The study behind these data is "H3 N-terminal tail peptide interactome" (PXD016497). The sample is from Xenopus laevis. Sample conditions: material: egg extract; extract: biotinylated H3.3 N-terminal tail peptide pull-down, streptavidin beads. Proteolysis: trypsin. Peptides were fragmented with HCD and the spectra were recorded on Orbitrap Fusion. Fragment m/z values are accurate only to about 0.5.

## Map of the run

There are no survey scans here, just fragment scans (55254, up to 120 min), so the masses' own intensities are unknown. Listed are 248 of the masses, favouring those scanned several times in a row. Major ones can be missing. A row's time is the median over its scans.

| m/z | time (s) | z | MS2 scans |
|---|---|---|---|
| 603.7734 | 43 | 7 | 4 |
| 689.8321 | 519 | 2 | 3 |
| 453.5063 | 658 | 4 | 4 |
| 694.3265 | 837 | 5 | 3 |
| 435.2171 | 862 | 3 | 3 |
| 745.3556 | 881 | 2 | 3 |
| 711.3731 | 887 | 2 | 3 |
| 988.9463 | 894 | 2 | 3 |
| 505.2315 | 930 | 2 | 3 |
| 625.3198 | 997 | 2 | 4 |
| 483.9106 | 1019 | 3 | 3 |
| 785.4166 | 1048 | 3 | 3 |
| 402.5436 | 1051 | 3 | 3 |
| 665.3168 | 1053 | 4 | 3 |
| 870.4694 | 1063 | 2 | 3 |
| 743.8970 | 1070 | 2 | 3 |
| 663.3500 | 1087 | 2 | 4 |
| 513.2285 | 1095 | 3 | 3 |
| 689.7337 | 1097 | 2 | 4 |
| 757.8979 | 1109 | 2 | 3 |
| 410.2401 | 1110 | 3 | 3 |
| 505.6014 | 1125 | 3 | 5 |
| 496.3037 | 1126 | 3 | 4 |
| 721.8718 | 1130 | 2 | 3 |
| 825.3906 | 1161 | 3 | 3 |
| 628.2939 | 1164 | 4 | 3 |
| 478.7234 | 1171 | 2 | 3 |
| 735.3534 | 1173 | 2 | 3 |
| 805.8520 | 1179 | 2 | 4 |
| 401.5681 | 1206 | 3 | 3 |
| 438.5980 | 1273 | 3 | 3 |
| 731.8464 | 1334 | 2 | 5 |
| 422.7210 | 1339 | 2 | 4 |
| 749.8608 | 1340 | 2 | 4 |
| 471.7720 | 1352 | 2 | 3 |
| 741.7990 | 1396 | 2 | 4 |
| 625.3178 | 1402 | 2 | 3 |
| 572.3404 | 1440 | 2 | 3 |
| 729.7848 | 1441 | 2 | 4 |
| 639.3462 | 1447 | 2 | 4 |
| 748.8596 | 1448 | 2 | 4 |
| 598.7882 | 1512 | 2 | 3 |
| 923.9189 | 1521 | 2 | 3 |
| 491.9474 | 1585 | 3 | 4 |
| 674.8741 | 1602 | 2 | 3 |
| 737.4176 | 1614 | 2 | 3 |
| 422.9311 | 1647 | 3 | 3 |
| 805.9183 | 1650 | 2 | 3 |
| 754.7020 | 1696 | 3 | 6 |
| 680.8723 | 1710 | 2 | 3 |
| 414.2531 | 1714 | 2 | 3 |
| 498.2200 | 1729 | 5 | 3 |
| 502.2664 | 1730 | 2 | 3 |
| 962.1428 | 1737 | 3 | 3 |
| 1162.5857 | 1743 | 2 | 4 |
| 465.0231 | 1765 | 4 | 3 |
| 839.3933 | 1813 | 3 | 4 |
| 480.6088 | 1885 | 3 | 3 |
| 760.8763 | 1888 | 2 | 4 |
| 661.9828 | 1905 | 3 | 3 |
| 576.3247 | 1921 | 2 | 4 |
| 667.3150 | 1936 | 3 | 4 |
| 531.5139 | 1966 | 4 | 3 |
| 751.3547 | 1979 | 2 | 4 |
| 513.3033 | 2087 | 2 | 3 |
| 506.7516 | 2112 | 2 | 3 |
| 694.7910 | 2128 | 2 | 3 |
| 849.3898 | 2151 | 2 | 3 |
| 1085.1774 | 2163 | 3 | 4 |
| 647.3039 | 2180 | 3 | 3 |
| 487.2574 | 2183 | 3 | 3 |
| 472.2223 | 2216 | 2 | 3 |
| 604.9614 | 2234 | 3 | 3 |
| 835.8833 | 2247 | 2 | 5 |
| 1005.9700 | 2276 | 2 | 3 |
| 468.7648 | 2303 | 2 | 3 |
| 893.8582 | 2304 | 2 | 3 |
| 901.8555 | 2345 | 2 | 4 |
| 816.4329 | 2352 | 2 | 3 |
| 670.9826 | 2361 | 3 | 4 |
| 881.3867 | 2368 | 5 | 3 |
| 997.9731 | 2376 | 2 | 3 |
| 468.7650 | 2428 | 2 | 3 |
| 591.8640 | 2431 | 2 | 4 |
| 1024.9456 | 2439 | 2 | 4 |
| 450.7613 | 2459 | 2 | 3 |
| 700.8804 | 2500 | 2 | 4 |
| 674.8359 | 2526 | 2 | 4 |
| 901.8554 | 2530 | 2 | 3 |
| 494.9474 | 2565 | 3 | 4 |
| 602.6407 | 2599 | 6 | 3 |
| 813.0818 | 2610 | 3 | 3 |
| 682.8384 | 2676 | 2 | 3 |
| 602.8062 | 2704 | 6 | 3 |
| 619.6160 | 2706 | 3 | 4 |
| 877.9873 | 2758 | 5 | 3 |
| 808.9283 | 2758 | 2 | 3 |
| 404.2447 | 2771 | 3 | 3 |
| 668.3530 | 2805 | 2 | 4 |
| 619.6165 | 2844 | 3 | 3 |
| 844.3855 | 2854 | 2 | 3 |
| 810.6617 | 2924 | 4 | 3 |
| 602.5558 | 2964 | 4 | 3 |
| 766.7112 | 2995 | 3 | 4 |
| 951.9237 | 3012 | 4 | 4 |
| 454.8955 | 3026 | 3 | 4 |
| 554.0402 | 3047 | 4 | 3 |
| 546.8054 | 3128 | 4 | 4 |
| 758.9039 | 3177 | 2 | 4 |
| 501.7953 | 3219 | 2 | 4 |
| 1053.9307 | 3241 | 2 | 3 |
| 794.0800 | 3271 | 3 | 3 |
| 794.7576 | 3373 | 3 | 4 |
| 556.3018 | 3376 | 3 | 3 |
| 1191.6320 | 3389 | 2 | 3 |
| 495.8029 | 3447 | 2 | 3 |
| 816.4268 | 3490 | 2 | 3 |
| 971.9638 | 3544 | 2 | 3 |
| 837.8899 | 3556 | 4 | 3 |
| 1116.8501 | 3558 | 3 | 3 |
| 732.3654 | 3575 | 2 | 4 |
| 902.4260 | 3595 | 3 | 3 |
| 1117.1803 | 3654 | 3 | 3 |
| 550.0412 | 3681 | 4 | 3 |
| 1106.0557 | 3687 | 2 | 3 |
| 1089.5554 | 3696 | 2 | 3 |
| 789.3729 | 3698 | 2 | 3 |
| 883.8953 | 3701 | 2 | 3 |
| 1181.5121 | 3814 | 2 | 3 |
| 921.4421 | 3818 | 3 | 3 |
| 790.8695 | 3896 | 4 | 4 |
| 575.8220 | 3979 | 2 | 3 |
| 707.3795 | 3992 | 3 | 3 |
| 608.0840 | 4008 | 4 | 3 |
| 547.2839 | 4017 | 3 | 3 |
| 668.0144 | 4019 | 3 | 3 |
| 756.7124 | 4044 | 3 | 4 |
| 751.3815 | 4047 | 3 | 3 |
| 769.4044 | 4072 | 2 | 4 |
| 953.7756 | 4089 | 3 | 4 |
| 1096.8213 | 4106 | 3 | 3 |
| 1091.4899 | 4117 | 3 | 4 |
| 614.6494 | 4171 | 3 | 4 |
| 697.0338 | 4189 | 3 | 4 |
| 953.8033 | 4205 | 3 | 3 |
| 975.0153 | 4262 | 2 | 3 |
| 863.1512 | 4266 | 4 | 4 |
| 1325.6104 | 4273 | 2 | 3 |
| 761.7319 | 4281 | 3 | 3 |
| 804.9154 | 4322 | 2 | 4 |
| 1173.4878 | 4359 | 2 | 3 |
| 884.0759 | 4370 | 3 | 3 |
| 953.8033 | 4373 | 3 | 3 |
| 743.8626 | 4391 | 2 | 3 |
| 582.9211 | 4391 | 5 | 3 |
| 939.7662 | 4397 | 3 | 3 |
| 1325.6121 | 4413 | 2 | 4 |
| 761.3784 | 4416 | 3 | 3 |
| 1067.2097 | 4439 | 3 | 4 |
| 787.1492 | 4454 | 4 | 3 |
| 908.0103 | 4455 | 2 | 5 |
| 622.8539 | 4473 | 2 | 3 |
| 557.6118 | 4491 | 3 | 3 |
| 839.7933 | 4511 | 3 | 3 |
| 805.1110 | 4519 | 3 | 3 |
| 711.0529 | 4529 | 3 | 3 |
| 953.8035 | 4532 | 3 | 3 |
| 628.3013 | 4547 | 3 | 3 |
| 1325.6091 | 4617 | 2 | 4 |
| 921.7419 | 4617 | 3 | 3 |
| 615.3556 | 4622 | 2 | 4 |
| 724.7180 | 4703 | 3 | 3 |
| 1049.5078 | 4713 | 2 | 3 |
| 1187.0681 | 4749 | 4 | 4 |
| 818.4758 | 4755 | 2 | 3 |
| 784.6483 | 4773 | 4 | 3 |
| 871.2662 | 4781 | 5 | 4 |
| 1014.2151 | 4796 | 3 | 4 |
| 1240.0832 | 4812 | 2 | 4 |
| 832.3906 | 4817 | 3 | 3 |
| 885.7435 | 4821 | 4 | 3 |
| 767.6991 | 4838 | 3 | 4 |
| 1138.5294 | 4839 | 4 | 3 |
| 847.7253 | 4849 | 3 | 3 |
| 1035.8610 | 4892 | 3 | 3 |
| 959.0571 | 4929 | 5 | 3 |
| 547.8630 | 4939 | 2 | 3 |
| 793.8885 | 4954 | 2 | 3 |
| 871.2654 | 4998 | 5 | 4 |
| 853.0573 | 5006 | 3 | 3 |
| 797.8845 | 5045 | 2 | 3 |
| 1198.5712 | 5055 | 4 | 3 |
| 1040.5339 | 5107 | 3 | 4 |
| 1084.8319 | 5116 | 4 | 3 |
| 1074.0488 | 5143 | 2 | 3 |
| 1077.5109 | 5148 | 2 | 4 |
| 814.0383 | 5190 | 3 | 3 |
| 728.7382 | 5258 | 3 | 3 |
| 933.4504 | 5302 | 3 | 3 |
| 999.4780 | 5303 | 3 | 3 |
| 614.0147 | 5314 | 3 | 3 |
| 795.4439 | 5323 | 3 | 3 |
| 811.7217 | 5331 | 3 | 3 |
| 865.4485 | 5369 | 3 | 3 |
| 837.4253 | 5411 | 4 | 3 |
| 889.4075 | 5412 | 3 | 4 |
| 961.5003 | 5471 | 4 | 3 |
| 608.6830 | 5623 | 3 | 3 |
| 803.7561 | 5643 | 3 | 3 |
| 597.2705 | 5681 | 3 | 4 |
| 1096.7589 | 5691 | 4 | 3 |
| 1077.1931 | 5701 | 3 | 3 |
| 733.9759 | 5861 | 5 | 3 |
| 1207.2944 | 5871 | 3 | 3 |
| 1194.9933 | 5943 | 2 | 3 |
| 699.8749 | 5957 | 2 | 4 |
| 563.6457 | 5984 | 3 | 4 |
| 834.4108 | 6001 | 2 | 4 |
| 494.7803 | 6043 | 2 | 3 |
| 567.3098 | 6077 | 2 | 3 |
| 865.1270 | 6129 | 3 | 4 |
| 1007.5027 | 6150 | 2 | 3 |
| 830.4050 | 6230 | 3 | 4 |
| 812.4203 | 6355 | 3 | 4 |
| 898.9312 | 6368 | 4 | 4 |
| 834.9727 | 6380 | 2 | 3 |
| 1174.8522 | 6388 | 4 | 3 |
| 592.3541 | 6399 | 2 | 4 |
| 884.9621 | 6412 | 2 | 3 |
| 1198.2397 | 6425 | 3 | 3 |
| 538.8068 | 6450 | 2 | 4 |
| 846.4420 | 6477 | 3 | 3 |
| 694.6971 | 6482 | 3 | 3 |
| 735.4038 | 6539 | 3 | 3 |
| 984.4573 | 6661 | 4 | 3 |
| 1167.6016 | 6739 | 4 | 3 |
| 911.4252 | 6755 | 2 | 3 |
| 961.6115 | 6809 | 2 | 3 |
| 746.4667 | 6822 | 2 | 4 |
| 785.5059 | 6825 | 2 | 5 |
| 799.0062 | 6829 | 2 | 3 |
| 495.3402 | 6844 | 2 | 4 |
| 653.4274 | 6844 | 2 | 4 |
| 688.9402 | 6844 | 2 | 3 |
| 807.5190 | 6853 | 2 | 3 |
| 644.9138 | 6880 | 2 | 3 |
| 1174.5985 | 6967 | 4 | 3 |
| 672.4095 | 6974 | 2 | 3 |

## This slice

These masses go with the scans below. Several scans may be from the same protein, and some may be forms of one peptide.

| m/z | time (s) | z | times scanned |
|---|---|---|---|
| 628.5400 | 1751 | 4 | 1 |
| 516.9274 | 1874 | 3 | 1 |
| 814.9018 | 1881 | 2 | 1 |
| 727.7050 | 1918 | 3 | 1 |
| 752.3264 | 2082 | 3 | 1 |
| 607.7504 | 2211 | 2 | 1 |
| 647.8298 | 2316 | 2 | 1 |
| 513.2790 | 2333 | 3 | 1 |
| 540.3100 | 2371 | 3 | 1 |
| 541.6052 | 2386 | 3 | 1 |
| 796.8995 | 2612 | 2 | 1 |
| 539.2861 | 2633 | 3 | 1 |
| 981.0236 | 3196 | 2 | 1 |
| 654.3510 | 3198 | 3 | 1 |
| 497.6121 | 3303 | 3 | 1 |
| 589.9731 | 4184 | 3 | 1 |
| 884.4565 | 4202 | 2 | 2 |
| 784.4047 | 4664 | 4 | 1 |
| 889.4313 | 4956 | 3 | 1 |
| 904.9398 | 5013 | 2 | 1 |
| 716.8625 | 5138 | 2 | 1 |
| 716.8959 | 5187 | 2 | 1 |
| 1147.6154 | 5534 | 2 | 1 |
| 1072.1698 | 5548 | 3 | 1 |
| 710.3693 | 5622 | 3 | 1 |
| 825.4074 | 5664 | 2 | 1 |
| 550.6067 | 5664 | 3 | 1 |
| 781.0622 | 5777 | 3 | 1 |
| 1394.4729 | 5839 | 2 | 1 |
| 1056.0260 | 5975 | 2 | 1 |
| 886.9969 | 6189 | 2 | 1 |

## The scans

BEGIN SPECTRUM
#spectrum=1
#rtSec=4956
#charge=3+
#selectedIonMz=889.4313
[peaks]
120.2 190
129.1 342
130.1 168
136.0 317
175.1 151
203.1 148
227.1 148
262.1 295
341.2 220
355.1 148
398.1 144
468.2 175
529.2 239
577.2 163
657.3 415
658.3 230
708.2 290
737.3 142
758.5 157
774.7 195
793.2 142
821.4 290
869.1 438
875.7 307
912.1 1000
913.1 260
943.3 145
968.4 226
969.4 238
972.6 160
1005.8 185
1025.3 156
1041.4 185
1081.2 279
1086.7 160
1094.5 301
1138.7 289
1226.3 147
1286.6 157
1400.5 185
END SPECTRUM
Suggested sequence: ERVPEAQSGQALDFGLFLSDEDSR
P(correct): 0.90
From: a variant or close relative of Talin-2 isoform X1 (LOC108711290, A0A8J1MMB4)
Matched peaks: immonium F = 120.2; y1 = 175.1; y2 = 262.1; b11^2+ = 577.2; y6 = 708.2; y7 = 821.4; y8 = 968.4; b20^2+ or y9 = 1081.2; y10 = 1138.7; y12 = 1400.5

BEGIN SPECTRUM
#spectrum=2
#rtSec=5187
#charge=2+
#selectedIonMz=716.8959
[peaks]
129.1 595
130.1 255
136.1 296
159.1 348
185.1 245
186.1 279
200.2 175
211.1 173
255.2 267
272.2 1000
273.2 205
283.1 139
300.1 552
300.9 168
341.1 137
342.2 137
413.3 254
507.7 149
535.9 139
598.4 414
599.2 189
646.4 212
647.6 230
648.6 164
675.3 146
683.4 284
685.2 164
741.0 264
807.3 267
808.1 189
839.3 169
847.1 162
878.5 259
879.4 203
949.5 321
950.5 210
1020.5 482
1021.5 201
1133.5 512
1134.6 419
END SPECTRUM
Suggested sequence: WLLAAAGVEFVEK
P(correct): 0.99
From: a variant or close relative of glutathione transferase (gsta1.L, A0A8J0V488)
Matched peaks: y1-H2O = 129.1; a2 = 272.2; b2 = 300.1; b3 = 413.3; b7 = 683.4; y7 = 807.3; y8 = 878.5; y9 = 949.5; y9 isotope = 950.5; y10 = 1020.5; y10 isotope = 1021.5; y11 = 1133.5; y11 isotope = 1134.6

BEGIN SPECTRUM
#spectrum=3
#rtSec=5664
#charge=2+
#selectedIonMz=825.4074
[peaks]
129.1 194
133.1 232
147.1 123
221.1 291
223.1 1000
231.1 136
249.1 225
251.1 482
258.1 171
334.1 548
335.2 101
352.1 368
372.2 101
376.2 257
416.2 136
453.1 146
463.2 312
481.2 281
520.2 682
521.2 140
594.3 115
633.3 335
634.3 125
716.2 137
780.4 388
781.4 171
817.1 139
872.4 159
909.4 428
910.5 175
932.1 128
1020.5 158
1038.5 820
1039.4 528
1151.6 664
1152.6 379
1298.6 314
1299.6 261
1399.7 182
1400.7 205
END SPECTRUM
Suggested sequence: SYTFLEEFLGSTQK
P(correct): 0.99
From: Leukocyte elastase inhibitor (serpinb6.L, Q7SYX2)
Matched peaks: y1-H2O = 129.1; y1 = 147.1; a2 = 223.1; b2 = 251.1; y2-NH3 = 258.1; b3-H2O = 334.1; b3 = 352.1; y3 = 376.2; y4 = 463.2; b4-H2O = 481.2; y5 = 520.2; y5 isotope = 521.2; b5-H2O = 594.3; y6 = 633.3; y6 isotope = 634.3; y7 = 780.4; y7 isotope = 781.4; y8 = 909.4; y8 isotope = 910.5; y9-H2O = 1020.5; y9 = 1038.5; y9 isotope = 1039.4; y10 = 1151.6; y10 isotope = 1152.6; y11 = 1298.6; y11 isotope = 1299.6; y12 = 1399.7

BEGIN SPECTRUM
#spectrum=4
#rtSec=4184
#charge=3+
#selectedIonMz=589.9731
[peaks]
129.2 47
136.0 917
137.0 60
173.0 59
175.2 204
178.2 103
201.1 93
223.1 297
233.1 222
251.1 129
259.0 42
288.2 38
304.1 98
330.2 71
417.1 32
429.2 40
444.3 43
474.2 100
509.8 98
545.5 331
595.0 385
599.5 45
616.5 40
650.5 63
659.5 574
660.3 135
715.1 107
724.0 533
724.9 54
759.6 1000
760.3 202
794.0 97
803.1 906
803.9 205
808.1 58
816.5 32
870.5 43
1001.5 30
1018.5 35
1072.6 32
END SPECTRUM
Suggested sequence: YSAEEVAMATVTALRR
P(correct): 0.99
From: Fructose-bisphosphate aldolase (aldoc.L, Q9PSX0)
Matched peaks: immonium Y = 136.0; y1 = 175.2; a2 = 223.1; b2-H2O = 233.1; b2 = 251.1; b3-H2O = 304.1; y9^2+ = 509.8; y10^2+ = 545.5; y11^2+ = 595.0; y5-NH3 = 599.5; y5 = 616.5; y12-H2O^2+ = 650.5; y12^2+ = 659.5; y13-H2O^2+ = 715.1; y13^2+ = 724.0; y14^2+ = 759.6; y15-H2O^2+ = 794.0; y15^2+ = 803.1; y7 = 816.5; y8-NH3 = 870.5; y9-NH3 = 1001.5; y9 = 1018.5; y10-NH3 = 1072.6

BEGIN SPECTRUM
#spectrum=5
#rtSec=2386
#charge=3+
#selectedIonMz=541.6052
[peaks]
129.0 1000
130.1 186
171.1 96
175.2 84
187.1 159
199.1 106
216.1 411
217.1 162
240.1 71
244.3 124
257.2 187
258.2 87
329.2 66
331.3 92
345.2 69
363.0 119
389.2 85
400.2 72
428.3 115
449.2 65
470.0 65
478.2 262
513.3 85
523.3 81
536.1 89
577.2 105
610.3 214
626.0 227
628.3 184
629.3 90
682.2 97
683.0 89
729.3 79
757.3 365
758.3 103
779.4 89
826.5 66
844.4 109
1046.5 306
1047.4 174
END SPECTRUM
Suggested sequence: DGRVLSESSDVFSKP
P(correct): 0.99
From: Keratin, type II cytoskeletal 8 (P08776) (or a close relative)
Matched peaks: y2 = 244.3; b3 = 329.2; y3 = 331.3; a4 = 400.2; b4 = 428.3; y4 = 478.2; a5 = 513.3; b5-H2O = 523.3; y5 = 577.2; b6-H2O = 610.3; b6 = 628.3; b6 isotope = 629.3; b7 = 757.3; b7 isotope = 758.3; y7 = 779.4; b8-H2O = 826.5; b8 = 844.4; b10 = 1046.5; b10 isotope = 1047.4

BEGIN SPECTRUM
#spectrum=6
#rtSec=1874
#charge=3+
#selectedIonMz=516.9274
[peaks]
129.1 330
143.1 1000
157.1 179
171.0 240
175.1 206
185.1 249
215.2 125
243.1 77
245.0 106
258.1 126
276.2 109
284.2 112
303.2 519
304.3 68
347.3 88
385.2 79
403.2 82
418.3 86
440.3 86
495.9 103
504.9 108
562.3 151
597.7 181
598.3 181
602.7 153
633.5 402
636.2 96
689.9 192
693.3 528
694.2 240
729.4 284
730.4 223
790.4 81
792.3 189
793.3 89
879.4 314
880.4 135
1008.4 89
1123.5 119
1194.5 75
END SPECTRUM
Suggested sequence: GILAADESVGSMDKR
P(correct): 0.99
From: Fructose-bisphosphate aldolase (aldoc.L, Q9PSX0)
Matched peaks: a2 = 143.1; y1-H2O = 157.1; b2 = 171.0; y1 = 175.1; b3 = 284.2; y2 = 303.2; y6^2+ = 347.3; y3 = 418.3; y8^2+ = 440.3; y9-H2O^2+ = 495.9; y9^2+ = 504.9; y10^2+ = 562.3; y11^2+ = 597.7; y12^2+ = 633.5; y5 = 636.2; y13^2+ = 689.9; y6 = 693.3; y6 isotope = 694.2; y7 = 792.3; y7 isotope = 793.3; y8 = 879.4; y8 isotope = 880.4; y9 = 1008.4; y10 = 1123.5; y11 = 1194.5

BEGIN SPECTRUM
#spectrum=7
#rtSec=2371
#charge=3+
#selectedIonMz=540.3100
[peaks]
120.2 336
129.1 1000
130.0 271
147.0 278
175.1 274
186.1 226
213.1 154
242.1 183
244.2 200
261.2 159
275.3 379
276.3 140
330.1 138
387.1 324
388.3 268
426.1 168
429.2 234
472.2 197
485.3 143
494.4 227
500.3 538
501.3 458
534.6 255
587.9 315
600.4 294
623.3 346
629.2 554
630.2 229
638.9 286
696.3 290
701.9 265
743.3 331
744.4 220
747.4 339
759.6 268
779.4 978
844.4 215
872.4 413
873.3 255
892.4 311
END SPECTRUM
Suggested sequence: RTELENEFVLLKK
P(correct): 0.99
From: Keratin, type II cytoskeletal 8 (P08776) (or a close relative)
Matched peaks: immonium F = 120.2; a1 or y1-H2O = 129.1; y1 = 147.0; y2 = 275.3; b3 = 387.1; a4 = 472.2; b4 = 500.3; p-H2O^3+ = 534.6; y5 = 600.4; b5 = 629.2; b5 isotope = 630.2; b6 = 743.3; y6 = 747.4; b7 = 872.4; b7 isotope = 873.3

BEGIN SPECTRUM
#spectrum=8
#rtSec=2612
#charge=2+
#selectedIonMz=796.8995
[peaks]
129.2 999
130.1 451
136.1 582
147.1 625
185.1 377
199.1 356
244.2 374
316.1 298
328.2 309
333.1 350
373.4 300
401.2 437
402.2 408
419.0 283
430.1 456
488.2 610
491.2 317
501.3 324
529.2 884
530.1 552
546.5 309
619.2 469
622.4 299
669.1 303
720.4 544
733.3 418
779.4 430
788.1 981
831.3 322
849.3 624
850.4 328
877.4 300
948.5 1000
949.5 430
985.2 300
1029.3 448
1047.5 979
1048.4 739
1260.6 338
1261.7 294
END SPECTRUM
Suggested sequence: QGFNVVVETGAGEASK
P(correct): 0.99
From: NAD(P) transhydrogenase, mitochondrial (nnt.L, Q66J07)
Matched peaks: y1 = 147.1; b3-NH3 = 316.1; b3 = 333.1; a4 = 419.0; b4-NH3 = 430.1; y5 = 491.2; b5-NH3 = 529.2; y7 = 619.2; y8 = 720.4; y15^2+ = 733.3; p-H2O^2+ = 788.1; y9 = 849.3; y9 isotope = 850.4; y10 = 948.5; y10 isotope = 949.5; y11 = 1047.5; y11 isotope = 1048.4; y13 = 1260.6; y13 isotope = 1261.7

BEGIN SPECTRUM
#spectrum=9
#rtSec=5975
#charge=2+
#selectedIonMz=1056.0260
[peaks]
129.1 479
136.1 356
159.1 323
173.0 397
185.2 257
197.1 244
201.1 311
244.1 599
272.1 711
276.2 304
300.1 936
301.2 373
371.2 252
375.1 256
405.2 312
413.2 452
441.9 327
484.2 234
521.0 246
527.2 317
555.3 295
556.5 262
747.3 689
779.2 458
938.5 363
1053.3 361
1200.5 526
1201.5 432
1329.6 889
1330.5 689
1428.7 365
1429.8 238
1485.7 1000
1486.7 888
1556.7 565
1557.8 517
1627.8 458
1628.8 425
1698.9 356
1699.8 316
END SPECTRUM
Suggested sequence: WLLAAAGVEFDEQYIETR
P(correct): 0.99
From: glutathione transferase (gsta1.L, A0A8J0V488)
Matched peaks: immonium Y = 136.1; a2 = 272.1; y2 = 276.2; b2 = 300.1; y3 = 405.2; b3 = 413.2; b4 = 484.2; b5 = 555.3; y7 = 938.5; y8 = 1053.3; y9 = 1200.5; y9 isotope = 1201.5; y10 = 1329.6; y10 isotope = 1330.5; y11 = 1428.7; y11 isotope = 1429.8; y12 = 1485.7; y12 isotope = 1486.7; y13 = 1556.7; y13 isotope = 1557.8; y14 = 1627.8; y14 isotope = 1628.8; y15 = 1698.9; y15 isotope = 1699.8

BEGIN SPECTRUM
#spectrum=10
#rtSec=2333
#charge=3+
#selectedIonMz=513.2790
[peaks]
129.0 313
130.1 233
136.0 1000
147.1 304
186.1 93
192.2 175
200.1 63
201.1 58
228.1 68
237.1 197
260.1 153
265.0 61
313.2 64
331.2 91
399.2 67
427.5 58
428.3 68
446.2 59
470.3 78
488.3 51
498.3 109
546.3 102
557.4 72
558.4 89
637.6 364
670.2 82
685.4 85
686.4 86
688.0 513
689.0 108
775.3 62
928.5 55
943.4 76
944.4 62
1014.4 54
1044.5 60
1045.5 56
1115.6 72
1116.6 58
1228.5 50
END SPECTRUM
Suggested sequence: YTTRLQSEIDALK
P(correct): 0.99
From: Keratin, type II cytoskeletal 8 (P08776) (or a close relative)
Matched peaks: y1-H2O = 129.0; immonium Y = 136.0; y1 = 147.1; a2 = 237.1; y2 = 260.1; b2 = 265.0; y3-H2O = 313.2; y3 = 331.2; y4-H2O = 428.3; y4 = 446.2; y11^2+ = 637.6; y12^2+ = 688.0; y7 = 775.3

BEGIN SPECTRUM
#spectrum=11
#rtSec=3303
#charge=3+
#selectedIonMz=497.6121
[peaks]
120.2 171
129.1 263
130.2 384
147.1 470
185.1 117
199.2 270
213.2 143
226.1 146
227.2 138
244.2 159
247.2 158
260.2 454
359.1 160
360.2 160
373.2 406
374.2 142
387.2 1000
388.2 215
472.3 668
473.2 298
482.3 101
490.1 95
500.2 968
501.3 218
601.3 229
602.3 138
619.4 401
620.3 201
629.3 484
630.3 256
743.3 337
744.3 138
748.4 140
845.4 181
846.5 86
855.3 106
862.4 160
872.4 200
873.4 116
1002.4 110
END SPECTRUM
Relative to scan 7, this peptide measures about 128.09 Da lighter. Shared peaks include scan 7's b3, b4, b5, b6, b7 and y1. Shifted by that mass: scan 7's y5 to 472.3 (y4 here), y6 to 619.4 (y5 here).
Suggested sequence: RTELENEFVLLK
P(correct): 0.99
From: Keratin, type II cytoskeletal 8 (P08776) (or a close relative)
Matched peaks: a1 or y1-H2O = 129.1; y1 = 147.1; y2 = 260.2; a3 = 359.1; y3 = 373.2; y3 isotope = 374.2; b3 = 387.2; b3 isotope = 388.2; y4 = 472.3; b4-H2O = 482.3; b4 = 500.2; b4 isotope = 501.3; a5 = 601.3; y5 = 619.4; y5 isotope = 620.3; b5 = 629.3; b5 isotope = 630.3; b6 = 743.3; b6 isotope = 744.3; y6 = 748.4; b7-NH3 = 855.3; y7 = 862.4; b7 = 872.4; b7 isotope = 873.4

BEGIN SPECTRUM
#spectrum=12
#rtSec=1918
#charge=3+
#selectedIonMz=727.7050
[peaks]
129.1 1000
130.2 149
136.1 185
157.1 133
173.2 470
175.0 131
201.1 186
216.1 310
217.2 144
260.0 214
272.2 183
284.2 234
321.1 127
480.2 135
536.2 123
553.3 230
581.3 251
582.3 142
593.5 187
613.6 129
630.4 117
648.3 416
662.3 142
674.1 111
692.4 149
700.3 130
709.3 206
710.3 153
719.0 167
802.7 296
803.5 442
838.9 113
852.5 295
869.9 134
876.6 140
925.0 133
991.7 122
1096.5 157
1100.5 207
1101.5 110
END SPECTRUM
Suggested sequence: TVETKDGRVLSESSDVFSKP
P(correct): 0.60
Alternative assignments: something else - 0.40
From: Keratin, type II cytoskeletal 8 (P08776) (or a close relative), if the peptide is right
Matched peaks: a2 = 173.2; b2 = 201.1; b4^2+ = 216.1; y12^2+ = 648.3; y6 = 692.4; b16^2+ = 852.5

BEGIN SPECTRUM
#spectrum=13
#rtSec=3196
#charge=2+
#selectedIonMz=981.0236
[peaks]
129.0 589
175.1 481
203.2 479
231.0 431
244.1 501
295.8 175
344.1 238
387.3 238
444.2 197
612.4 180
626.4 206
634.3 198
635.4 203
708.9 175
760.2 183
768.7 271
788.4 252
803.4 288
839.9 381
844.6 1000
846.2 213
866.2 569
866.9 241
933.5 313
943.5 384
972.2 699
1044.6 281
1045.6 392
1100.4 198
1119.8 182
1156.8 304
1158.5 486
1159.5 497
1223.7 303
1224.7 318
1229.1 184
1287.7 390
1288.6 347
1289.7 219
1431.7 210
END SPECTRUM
Suggested sequence: MVLSDKENTVGSAELLVR
P(correct): 0.99
From: Ribonucleoside-diphosphate reductase subunit M2 (rrm2.L, Q6IP47)
Matched peaks: y1 = 175.1; a2 = 203.2; b2 = 231.0; b3 = 344.1; y3 = 387.3; y5-NH3 = 612.4; y12-H2O^2+ = 635.4; b7 = 803.4; y8 or b16^2+ = 844.6; y16^2+ = 866.2; y9 = 943.5; p-H2O^2+ = 972.2; y10 = 1044.6; y11 = 1158.5; y12 = 1287.7; y12 isotope = 1288.6

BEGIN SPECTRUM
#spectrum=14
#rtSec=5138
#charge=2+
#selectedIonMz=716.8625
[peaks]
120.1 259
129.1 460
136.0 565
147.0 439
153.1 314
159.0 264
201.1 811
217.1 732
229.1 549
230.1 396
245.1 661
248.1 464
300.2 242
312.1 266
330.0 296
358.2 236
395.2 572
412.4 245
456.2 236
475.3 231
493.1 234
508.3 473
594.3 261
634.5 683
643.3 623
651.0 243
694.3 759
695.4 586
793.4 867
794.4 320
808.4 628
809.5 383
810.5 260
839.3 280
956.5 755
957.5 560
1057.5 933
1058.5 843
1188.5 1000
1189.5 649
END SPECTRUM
Suggested sequence: FPMTYVGELFTK
P(correct): 0.99
From: Leukocyte elastase inhibitor (serpinb6.L, Q7SYX2)
Matched peaks: y1-H2O = 129.1; immonium Y = 136.0; y1 = 147.0; a2 = 217.1; b2 = 245.1; y2 = 248.1; b3-H2O = 358.2; y3 = 395.2; y4 = 508.3; y11^2+ = 643.3; y6 = 694.3; y7 = 793.4; y7 isotope = 794.4; y8 = 956.5; y8 isotope = 957.5; y9 = 1057.5; y10 = 1188.5; y10 isotope = 1189.5

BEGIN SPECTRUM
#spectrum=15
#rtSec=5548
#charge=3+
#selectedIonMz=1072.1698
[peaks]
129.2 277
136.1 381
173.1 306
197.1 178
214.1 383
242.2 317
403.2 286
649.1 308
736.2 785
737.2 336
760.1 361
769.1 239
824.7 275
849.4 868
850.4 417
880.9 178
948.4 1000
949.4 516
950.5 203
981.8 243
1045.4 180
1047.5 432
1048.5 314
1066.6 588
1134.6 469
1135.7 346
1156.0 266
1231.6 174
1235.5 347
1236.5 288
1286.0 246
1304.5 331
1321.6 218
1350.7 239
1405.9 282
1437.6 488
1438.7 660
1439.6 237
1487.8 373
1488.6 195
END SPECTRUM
Suggested sequence: QLYEEELREMQSQISDTSVVLSMDNNR
P(correct): 0.99
From: Keratin, type II cytoskeletal 8 (P08776) (or a close relative)
Matched peaks: immonium Y = 136.1; a2 = 214.1; b2 = 242.2; y3 = 403.2; y5 = 649.1; y6 = 736.2; y6 isotope = 737.2; b12^2+ = 769.1; y7 = 849.4; y7 isotope = 850.4; b14-NH3^2+ or b14-H2O^2+ = 880.9; y8 = 948.4; y8 isotope = 949.4; b16-H2O^2+ or b16-NH3^2+ = 981.8; y9 = 1047.5; y9 isotope = 1048.5; y10 = 1134.6; y10 isotope = 1135.7; y20^2+ = 1156.0; b21-NH3^2+ or b21-H2O^2+ = 1231.6; y11 = 1235.5; y11 isotope = 1236.5; b10 = 1321.6; y12 = 1350.7; y24^2+ = 1405.9; y13 = 1437.6

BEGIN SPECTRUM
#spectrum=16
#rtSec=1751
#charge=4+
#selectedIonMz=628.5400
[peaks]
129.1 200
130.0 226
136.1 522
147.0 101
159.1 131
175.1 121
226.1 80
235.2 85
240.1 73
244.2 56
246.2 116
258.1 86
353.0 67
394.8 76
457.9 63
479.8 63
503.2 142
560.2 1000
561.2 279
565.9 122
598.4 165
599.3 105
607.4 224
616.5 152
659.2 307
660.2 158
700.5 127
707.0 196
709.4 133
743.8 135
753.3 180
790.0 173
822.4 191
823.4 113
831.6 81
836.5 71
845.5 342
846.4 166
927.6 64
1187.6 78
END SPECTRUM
Suggested sequence: no reliable match

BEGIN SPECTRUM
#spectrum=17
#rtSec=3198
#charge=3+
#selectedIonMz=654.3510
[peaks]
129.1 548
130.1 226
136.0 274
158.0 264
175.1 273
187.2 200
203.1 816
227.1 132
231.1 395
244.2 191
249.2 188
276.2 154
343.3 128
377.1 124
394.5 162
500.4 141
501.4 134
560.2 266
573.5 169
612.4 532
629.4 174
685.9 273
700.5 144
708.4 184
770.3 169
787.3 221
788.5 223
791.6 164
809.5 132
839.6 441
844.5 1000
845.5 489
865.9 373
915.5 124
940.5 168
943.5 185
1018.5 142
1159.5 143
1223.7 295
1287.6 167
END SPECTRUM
Same neutral mass as scan 13, at another charge and at about the same time. Recurring here: that scan's b2, y1, y9, y12 and y16^2+.
Suggested sequence: MVLSDKENTVGSAELLVR
P(correct): 0.99
From: Ribonucleoside-diphosphate reductase subunit M2 (rrm2.L, Q6IP47)
Matched peaks: y1-NH3 = 158.0; y1 = 175.1; a2 = 203.1; b2 = 231.1; y4 = 500.4; y5 = 629.4; y6 = 700.5; y13^2+ = 708.4; y7 = 787.3; y15^2+ = 809.5; y8 = 844.5; y8 isotope = 845.5; y16^2+ = 865.9; y17^2+ = 915.5; y9 = 943.5; b9 = 1018.5; y12 = 1287.6

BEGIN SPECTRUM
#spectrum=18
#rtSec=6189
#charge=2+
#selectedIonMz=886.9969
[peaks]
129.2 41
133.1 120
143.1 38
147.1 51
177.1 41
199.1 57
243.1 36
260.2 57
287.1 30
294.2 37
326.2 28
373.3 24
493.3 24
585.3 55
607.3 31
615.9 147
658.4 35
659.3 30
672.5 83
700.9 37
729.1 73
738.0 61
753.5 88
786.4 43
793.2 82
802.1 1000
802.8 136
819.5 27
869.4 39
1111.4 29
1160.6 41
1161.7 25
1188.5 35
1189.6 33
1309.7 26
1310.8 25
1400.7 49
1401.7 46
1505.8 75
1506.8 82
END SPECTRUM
Suggested sequence: QMLAEVVDTKVDAILK
P(correct): 0.90
From: Uncharacterized protein XB5964984.L isoform X1 (XB5964984.L, A0A8J1MQN8)
Matched peaks: y1-H2O = 129.2; y1 = 147.1; y6 = 658.4; b6 = 672.5; b7-H2O = 753.5; y7 = 786.4; b8-NH3 = 869.4

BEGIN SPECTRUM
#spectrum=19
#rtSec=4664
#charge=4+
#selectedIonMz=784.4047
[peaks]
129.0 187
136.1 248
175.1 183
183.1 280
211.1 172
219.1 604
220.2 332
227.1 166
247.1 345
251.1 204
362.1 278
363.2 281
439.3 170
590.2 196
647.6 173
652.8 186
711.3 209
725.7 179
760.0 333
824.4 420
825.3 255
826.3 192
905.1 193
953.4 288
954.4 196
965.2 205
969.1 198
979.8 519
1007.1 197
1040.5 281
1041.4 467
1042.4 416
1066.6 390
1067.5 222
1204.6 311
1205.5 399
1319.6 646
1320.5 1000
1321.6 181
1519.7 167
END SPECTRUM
Suggested sequence: YASICQQNGIVPIVEPEILPDGEHDLKR with an M+1 precursor
P(correct): 0.80
Alternative assignments: YASICQQN[Deamidated]GIVPIVEPEILPDGEHDLKR - 0.10
The extra dalton could be deamidation or an isotope peak.
From: Fructose-bisphosphate aldolase (aldoc.L, Q9PSX0)
Matched peaks for the leading candidate: immonium Y = 136.1; y1 = 175.1; y10^2+ = 590.2; y17^3+ = 652.8; y12^2+ = 711.3; y13^2+ = 760.0; y14^2+ = 824.4; b9 = 965.2; b18-H2O^2+ or y8 = 969.1; y9 = 1066.6; y9 isotope = 1067.5

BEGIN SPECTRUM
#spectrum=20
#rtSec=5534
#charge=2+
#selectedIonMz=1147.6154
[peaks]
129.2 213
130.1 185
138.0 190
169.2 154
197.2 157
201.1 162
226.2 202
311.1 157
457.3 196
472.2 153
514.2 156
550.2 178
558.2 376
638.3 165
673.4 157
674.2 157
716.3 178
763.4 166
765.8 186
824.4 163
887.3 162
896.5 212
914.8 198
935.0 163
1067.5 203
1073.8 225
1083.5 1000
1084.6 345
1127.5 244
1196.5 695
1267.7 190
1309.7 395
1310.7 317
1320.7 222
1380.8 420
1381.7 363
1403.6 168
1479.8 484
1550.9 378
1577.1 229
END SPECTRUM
Suggested sequence: SGMPVNSAAVAILPVTLDTPANR
P(correct): 0.99
From: Dihydropteridine reductase (qdpr.L, Q52KN0)
Matched peaks: y4 = 457.3; b5 = 472.2; y5 = 558.2; y6 or b7 = 673.4; a8 = 716.3; y8 = 887.3; b10-H2O = 896.5; y10 = 1083.5; y10 isotope = 1084.6; y11 = 1196.5; y12 = 1309.7; y12 isotope = 1310.7; y13 = 1380.8; y13 isotope = 1381.7; y14 = 1479.8; y15 = 1550.9

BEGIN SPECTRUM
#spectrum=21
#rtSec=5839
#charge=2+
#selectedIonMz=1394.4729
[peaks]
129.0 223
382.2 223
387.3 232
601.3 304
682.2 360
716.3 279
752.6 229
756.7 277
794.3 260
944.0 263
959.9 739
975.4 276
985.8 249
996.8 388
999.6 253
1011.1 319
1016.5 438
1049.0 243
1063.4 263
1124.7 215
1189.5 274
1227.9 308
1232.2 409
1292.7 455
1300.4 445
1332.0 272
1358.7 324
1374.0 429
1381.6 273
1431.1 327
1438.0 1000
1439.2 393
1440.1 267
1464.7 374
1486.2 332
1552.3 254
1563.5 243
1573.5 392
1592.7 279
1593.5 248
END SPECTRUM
Suggested sequence: no peptide assigned

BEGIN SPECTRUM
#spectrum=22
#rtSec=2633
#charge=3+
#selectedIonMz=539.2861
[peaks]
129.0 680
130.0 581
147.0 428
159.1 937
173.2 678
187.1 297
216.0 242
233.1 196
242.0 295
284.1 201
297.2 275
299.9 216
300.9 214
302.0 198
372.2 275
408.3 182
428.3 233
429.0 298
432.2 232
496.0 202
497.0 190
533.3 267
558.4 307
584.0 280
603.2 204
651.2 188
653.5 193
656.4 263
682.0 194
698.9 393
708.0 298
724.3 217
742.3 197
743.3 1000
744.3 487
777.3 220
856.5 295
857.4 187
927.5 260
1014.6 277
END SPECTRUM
Suggested sequence: QSVWTSAISSHLATK
P(correct): 0.99
From: Dihydropteridine reductase (qdpr.L, Q52KN0)
Matched peaks: y1-H2O = 129.0; y1 = 147.0; immonium W = 159.1; b2 = 216.0; y7^2+ = 372.2; b8-H2O^2+ = 428.3; y8^2+ = 429.0; y4 = 432.2; p-H2O^3+ = 533.3; y11^2+ = 558.4; y12^2+ = 651.2; y6 = 656.4; b7-H2O = 742.3; y7 = 743.3; y8 = 856.5; y8 isotope = 857.4; y9 = 927.5; y10 = 1014.6

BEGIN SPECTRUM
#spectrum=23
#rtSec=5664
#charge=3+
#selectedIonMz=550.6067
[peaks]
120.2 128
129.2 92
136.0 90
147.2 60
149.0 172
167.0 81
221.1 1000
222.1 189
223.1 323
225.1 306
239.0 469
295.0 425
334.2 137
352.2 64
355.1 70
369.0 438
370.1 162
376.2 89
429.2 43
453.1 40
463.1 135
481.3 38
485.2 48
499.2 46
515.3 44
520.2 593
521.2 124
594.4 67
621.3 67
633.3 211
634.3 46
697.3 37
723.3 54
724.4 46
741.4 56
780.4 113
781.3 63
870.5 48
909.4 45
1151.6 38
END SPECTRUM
The same neutral mass as scan 3, at another charge and at about the same time. The peaks in common include that scan's y1, y3, y4, y5, y6, y7, y8 and y10.
Suggested sequence: SYTFLEEFLGSTQK
P(correct): 0.99
From: Leukocyte elastase inhibitor (serpinb6.L, Q7SYX2)
Matched peaks: immonium F = 120.2; y1-H2O or y2-H2O^2+ = 129.2; immonium Y = 136.0; y1 = 147.2; a2 = 223.1; b3-H2O = 334.2; b3 = 352.2; y3 = 376.2; y4 = 463.1; b4 = 499.2; y5 = 520.2; y5 isotope = 521.2; y6 = 633.3; y6 isotope = 634.3; b6-H2O = 723.3; b6 = 741.4; y7 = 780.4; y7 isotope = 781.3; b7 = 870.5; y8 = 909.4; y10 = 1151.6

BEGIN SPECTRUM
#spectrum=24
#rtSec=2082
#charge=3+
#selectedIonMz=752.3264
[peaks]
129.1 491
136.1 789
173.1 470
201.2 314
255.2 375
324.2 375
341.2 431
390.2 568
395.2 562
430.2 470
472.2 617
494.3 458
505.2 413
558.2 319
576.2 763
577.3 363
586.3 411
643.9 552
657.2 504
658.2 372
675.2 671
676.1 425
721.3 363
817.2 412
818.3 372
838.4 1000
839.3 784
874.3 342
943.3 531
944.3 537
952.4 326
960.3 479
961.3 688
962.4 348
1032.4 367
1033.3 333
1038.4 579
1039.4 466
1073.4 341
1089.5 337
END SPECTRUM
Suggested sequence: YEHSGDGAGSAGQSLYVAN[Deamidated]HAY
P(correct): 0.98
From: Fructose-bisphosphate aldolase (aldoc.L, Q9PSX0)
Matched peaks: immonium Y = 136.1; y3 = 390.2; b3 = 430.2; y4 = 505.2; y5-H2O = 558.2; y5 = 576.2; y5 isotope = 577.3; y6-H2O = 657.2; y6 = 675.2; b8 = 817.2; y7 = 838.4; b9 = 874.3; b10-H2O = 943.3; b10 = 961.3; b10 isotope = 962.4; b11 = 1032.4; y9 = 1038.4; y9 isotope = 1039.4

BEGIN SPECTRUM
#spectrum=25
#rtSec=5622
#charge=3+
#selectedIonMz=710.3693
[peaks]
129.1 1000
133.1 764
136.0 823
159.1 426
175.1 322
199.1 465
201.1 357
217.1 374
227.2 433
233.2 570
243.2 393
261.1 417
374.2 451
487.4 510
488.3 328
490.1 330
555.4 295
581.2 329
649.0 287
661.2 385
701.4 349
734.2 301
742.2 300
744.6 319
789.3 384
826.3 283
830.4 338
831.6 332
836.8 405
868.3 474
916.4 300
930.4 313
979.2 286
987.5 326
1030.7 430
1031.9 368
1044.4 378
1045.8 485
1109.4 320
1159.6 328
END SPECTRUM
Suggested sequence: LLAALMEDEVGSGENLLGAAR
P(correct): 0.90
From: a variant or close relative of Talin-2 isoform X1 (LOC108711290, A0A8J1MMB4)
Matched peaks: y3^2+ = 159.1; y1 = 175.1; a2 = 199.1; b2 = 227.2; y4 = 374.2; y5 = 487.4; b7 = 742.2; y8-NH3 = 826.3; y18^2+ = 916.4; y10 = 987.5; y11 = 1044.4

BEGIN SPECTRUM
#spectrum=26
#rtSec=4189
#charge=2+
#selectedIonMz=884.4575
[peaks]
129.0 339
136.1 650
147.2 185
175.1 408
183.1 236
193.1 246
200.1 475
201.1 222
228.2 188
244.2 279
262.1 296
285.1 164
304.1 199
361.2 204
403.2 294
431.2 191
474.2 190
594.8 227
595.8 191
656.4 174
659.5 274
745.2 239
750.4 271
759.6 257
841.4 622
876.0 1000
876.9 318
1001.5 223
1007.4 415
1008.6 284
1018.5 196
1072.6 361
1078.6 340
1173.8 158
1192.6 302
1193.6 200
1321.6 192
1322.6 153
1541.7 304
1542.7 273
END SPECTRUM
The same neutral mass as scan 4, in a different charge state and at about the same time. Shared peaks include that scan's y1, y9, y11^2+, y12^2+ and y14^2+.
Suggested sequence: YSAEEVAMATVTALRR
P(correct): 0.90
From: Fructose-bisphosphate aldolase (aldoc.L, Q9PSX0)
Matched peaks: y1 = 175.1; b3-H2O = 304.1; y11^2+ = 594.8; y12^2+ = 659.5; b7 = 750.4; y14^2+ = 759.6; y9-NH3 = 1001.5; y9 = 1018.5; y10-NH3 = 1072.6

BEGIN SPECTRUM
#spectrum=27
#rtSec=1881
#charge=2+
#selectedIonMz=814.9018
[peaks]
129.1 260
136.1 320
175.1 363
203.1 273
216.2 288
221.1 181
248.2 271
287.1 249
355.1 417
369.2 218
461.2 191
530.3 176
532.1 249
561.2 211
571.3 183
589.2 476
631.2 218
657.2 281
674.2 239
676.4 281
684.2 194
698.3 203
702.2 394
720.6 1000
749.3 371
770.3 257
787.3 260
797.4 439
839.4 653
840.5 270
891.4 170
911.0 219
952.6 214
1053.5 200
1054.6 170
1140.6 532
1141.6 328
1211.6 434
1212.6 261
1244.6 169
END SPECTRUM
Suggested sequence: MASQASTLYSNNITK
P(correct): 0.99
From: NAD(P) transhydrogenase, mitochondrial (nnt.L, Q66J07)
Matched peaks: y1-H2O = 129.1; immonium Y = 136.1; a2 = 175.1; b2 = 203.1; y2 = 248.2; a5 = 461.2; y5 = 589.2; y6 = 676.4; y14^2+ = 749.3; y7 = 839.4; y7 isotope = 840.5; y8 = 952.6; y9 = 1053.5; y9 isotope = 1054.6; y10 = 1140.6; y10 isotope = 1141.6; y11 = 1211.6; y11 isotope = 1212.6

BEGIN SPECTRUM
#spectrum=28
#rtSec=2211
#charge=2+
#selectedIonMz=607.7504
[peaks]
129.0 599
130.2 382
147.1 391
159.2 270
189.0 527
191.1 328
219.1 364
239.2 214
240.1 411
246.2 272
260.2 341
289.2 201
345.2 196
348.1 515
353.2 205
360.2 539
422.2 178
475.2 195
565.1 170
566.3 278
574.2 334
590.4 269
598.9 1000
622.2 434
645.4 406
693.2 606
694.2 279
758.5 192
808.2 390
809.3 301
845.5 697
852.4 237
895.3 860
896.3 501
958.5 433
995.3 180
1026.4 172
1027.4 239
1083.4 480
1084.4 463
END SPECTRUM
Suggested sequence: MGMSDAFDQGR
P(correct): 0.99
From: Leukocyte elastase inhibitor (serpinb6.L, Q7SYX2)
Matched peaks: b2 = 189.0; y3 = 360.2; y4 = 475.2; p-H2O^2+ = 598.9; y5 = 622.2; y6 = 693.2; y6 isotope = 694.2; y7 = 808.2; y8 = 895.3; y8 isotope = 896.3; y9 = 1026.4; y10 = 1083.4

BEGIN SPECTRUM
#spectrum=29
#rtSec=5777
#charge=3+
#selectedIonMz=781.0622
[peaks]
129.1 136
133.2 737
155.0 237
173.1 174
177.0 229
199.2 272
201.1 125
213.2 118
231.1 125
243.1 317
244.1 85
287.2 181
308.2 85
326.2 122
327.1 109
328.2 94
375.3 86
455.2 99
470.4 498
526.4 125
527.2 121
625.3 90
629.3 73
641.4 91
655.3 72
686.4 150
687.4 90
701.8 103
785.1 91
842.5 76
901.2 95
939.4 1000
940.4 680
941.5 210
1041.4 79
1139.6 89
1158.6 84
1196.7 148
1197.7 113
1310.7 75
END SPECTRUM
Suggested sequence: ETIEAVEEMLGSLPGVTSVHSR
P(correct): 0.90
From: 26S proteasome non-ATPase regulatory subunit 13 (psmd13.S, Q66IX2)
Matched peaks: b2-H2O = 213.2; b2 = 231.1; b3-H2O = 326.2; b4-H2O = 455.2; y9^2+ = 470.4; b6-H2O = 625.3; y13^2+ = 655.3; y6 = 686.4; b13^2+ = 701.8; y8 = 842.5; y9 = 939.4; y9 isotope = 940.4; y11 = 1139.6; y12 = 1196.7; y12 isotope = 1197.7

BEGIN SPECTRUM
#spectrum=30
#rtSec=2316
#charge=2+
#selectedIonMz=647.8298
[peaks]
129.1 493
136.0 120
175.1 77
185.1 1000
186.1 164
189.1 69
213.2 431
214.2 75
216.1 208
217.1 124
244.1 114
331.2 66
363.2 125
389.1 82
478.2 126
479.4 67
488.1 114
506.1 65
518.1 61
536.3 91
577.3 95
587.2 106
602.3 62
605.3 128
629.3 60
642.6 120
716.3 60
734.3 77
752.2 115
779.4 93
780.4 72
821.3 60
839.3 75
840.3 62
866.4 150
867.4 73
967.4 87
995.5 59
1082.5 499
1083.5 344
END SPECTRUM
Compared with scan 5, the neutral mass is about 328.15 Da lighter. The peaks in common include scan 5's y2, y3, y4, y5 and y7.
Suggested sequence: VLSESSDVFSKP
P(correct): 0.99
From: Keratin, type II cytoskeletal 8 (P08776) (or a close relative)
Matched peaks: a2 = 185.1; b2 = 213.2; y2 = 244.1; y3 = 331.2; y4 = 478.2; a5 = 488.1; y5 = 577.3; y7 = 779.4; y8 = 866.4; y8 isotope = 867.4; y9 = 995.5; y10 = 1082.5; y10 isotope = 1083.5

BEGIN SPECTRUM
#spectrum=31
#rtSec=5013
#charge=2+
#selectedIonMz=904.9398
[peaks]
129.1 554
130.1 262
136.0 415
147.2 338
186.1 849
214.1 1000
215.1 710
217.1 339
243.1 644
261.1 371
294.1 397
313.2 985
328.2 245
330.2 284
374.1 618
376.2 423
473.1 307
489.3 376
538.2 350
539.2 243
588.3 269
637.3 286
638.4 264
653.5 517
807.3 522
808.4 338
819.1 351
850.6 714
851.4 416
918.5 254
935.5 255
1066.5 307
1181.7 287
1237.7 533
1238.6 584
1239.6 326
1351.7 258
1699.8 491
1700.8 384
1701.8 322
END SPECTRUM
Suggested sequence: LESELGNMQGLVEDFK
P(correct): 0.99
From: Keratin, type II cytoskeletal 8 (P08776) (or a close relative)
Matched peaks: y1-H2O = 129.1; y1 = 147.2; b2 = 243.1; y2 = 294.1; b3 = 330.2; y4 = 538.2; y5 = 637.3; y7 = 807.3; y7 isotope = 808.4; y8-NH3 = 918.5; y8 = 935.5; y9 = 1066.5; y11 = 1237.7

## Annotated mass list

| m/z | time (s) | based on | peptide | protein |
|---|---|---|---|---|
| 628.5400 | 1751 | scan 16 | unassigned | - |
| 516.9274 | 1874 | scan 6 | GILAADESVGSMDKR | aldoc.L |
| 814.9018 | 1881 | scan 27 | MASQASTLYSNNITK | nnt.L |
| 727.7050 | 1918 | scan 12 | TVETKDGRVLSESSDVFSKP (uncertain) | Keratin, type II cytoskeletal 8 (P08776) (or a close relative), if the peptide is right |
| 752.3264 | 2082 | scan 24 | YEHSGDGAGSAGQSLYVAN[Deamidated]HAY | aldoc.L |
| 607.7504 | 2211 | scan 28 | MGMSDAFDQGR | serpinb6.L |
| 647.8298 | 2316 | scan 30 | VLSESSDVFSKP | Keratin, type II cytoskeletal 8 (P08776) (or a close relative) |
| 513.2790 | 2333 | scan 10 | YTTRLQSEIDALK | Keratin, type II cytoskeletal 8 (P08776) (or a close relative) |
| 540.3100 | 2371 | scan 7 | RTELENEFVLLKK | Keratin, type II cytoskeletal 8 (P08776) (or a close relative) |
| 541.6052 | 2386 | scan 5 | DGRVLSESSDVFSKP | Keratin, type II cytoskeletal 8 (P08776) (or a close relative) |
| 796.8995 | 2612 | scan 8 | QGFNVVVETGAGEASK | nnt.L |
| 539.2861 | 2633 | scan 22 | QSVWTSAISSHLATK | qdpr.L |
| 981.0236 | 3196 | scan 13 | MVLSDKENTVGSAELLVR | rrm2.L |
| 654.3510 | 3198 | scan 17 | MVLSDKENTVGSAELLVR | rrm2.L |
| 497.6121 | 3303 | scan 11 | RTELENEFVLLK | Keratin, type II cytoskeletal 8 (P08776) (or a close relative) |
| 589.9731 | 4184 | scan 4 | YSAEEVAMATVTALRR | aldoc.L |
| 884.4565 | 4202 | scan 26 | YSAEEVAMATVTALRR | aldoc.L |
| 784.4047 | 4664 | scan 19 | YASICQQNGIVPIVEPEILPDGEHDLKR with an M+1 precursor (uncertain) | aldoc.L |
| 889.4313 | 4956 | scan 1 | ERVPEAQSGQALDFGLFLSDEDSR | a variant or close relative of Talin-2 isoform X1 (A0A8J1MMB4) |
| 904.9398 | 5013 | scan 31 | LESELGNMQGLVEDFK | Keratin, type II cytoskeletal 8 (P08776) (or a close relative) |
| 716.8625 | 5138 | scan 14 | FPMTYVGELFTK | serpinb6.L |
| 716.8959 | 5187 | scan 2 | WLLAAAGVEFVEK | a variant or close relative of gsta1.L |
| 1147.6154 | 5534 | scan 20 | SGMPVNSAAVAILPVTLDTPANR | qdpr.L |
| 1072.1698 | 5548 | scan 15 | QLYEEELREMQSQISDTSVVLSMDNNR | Keratin, type II cytoskeletal 8 (P08776) (or a close relative) |
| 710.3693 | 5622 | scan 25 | LLAALMEDEVGSGENLLGAAR | a variant or close relative of Talin-2 isoform X1 (A0A8J1MMB4) |
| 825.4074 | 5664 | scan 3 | SYTFLEEFLGSTQK | serpinb6.L |
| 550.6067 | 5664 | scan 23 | SYTFLEEFLGSTQK | serpinb6.L |
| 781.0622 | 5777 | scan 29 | ETIEAVEEMLGSLPGVTSVHSR | psmd13.S |
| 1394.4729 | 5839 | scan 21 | unassigned | - |
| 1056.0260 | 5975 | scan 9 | WLLAAAGVEFDEQYIETR | gsta1.L |
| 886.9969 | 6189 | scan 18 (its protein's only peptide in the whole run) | QMLAEVVDTKVDAILK | Uncharacterized protein XB5964984.L isoform X1 (A0A8J1MQN8) (rests on one peptide) |

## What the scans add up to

- Scans 1 and 25: 2 peptides of Talin-2 isoform X1 (LOC108711290, A0A8J1MMB4) or of its close relatives.
- Scans 2 and 9: 2 peptides of glutathione transferase (gsta1.L, A0A8J0V488) or of its close relatives.
- Scans 3, 14, 23 and 28: 3 peptides of Leukocyte elastase inhibitor (serpinb6.L, Q7SYX2). These scans cover residues 97-110, 204-215 and 291-301 of its 379 residues.
- Scans 4, 6, 19, 24 and 26: 4 peptides of Fructose-bisphosphate aldolase (aldoc.L, Q9PSX0). These scans cover residues 29-43, 174-201, 244-259 and 343-364 of its 364 residues.
- Scans 5, 7, 10, 11, 15, 30 and 31: 7 peptides of Keratin, type II cytoskeletal 8 (P08776). These scans cover residues 169-184, 194-206, 234-260, 321-333 and 488-502 of its 502 residues. Scan 12 may belong here too.
- Scans 8 and 27: 2 peptides of NAD(P) transhydrogenase, mitochondrial (nnt.L, Q66J07). These scans cover residues 85-100 and 380-394 of its 1086 residues.
- Scans 20 and 22: 2 peptides of Dihydropteridine reductase (qdpr.L, Q52KN0). These scans cover residues 107-121 and 166-188 of its 241 residues.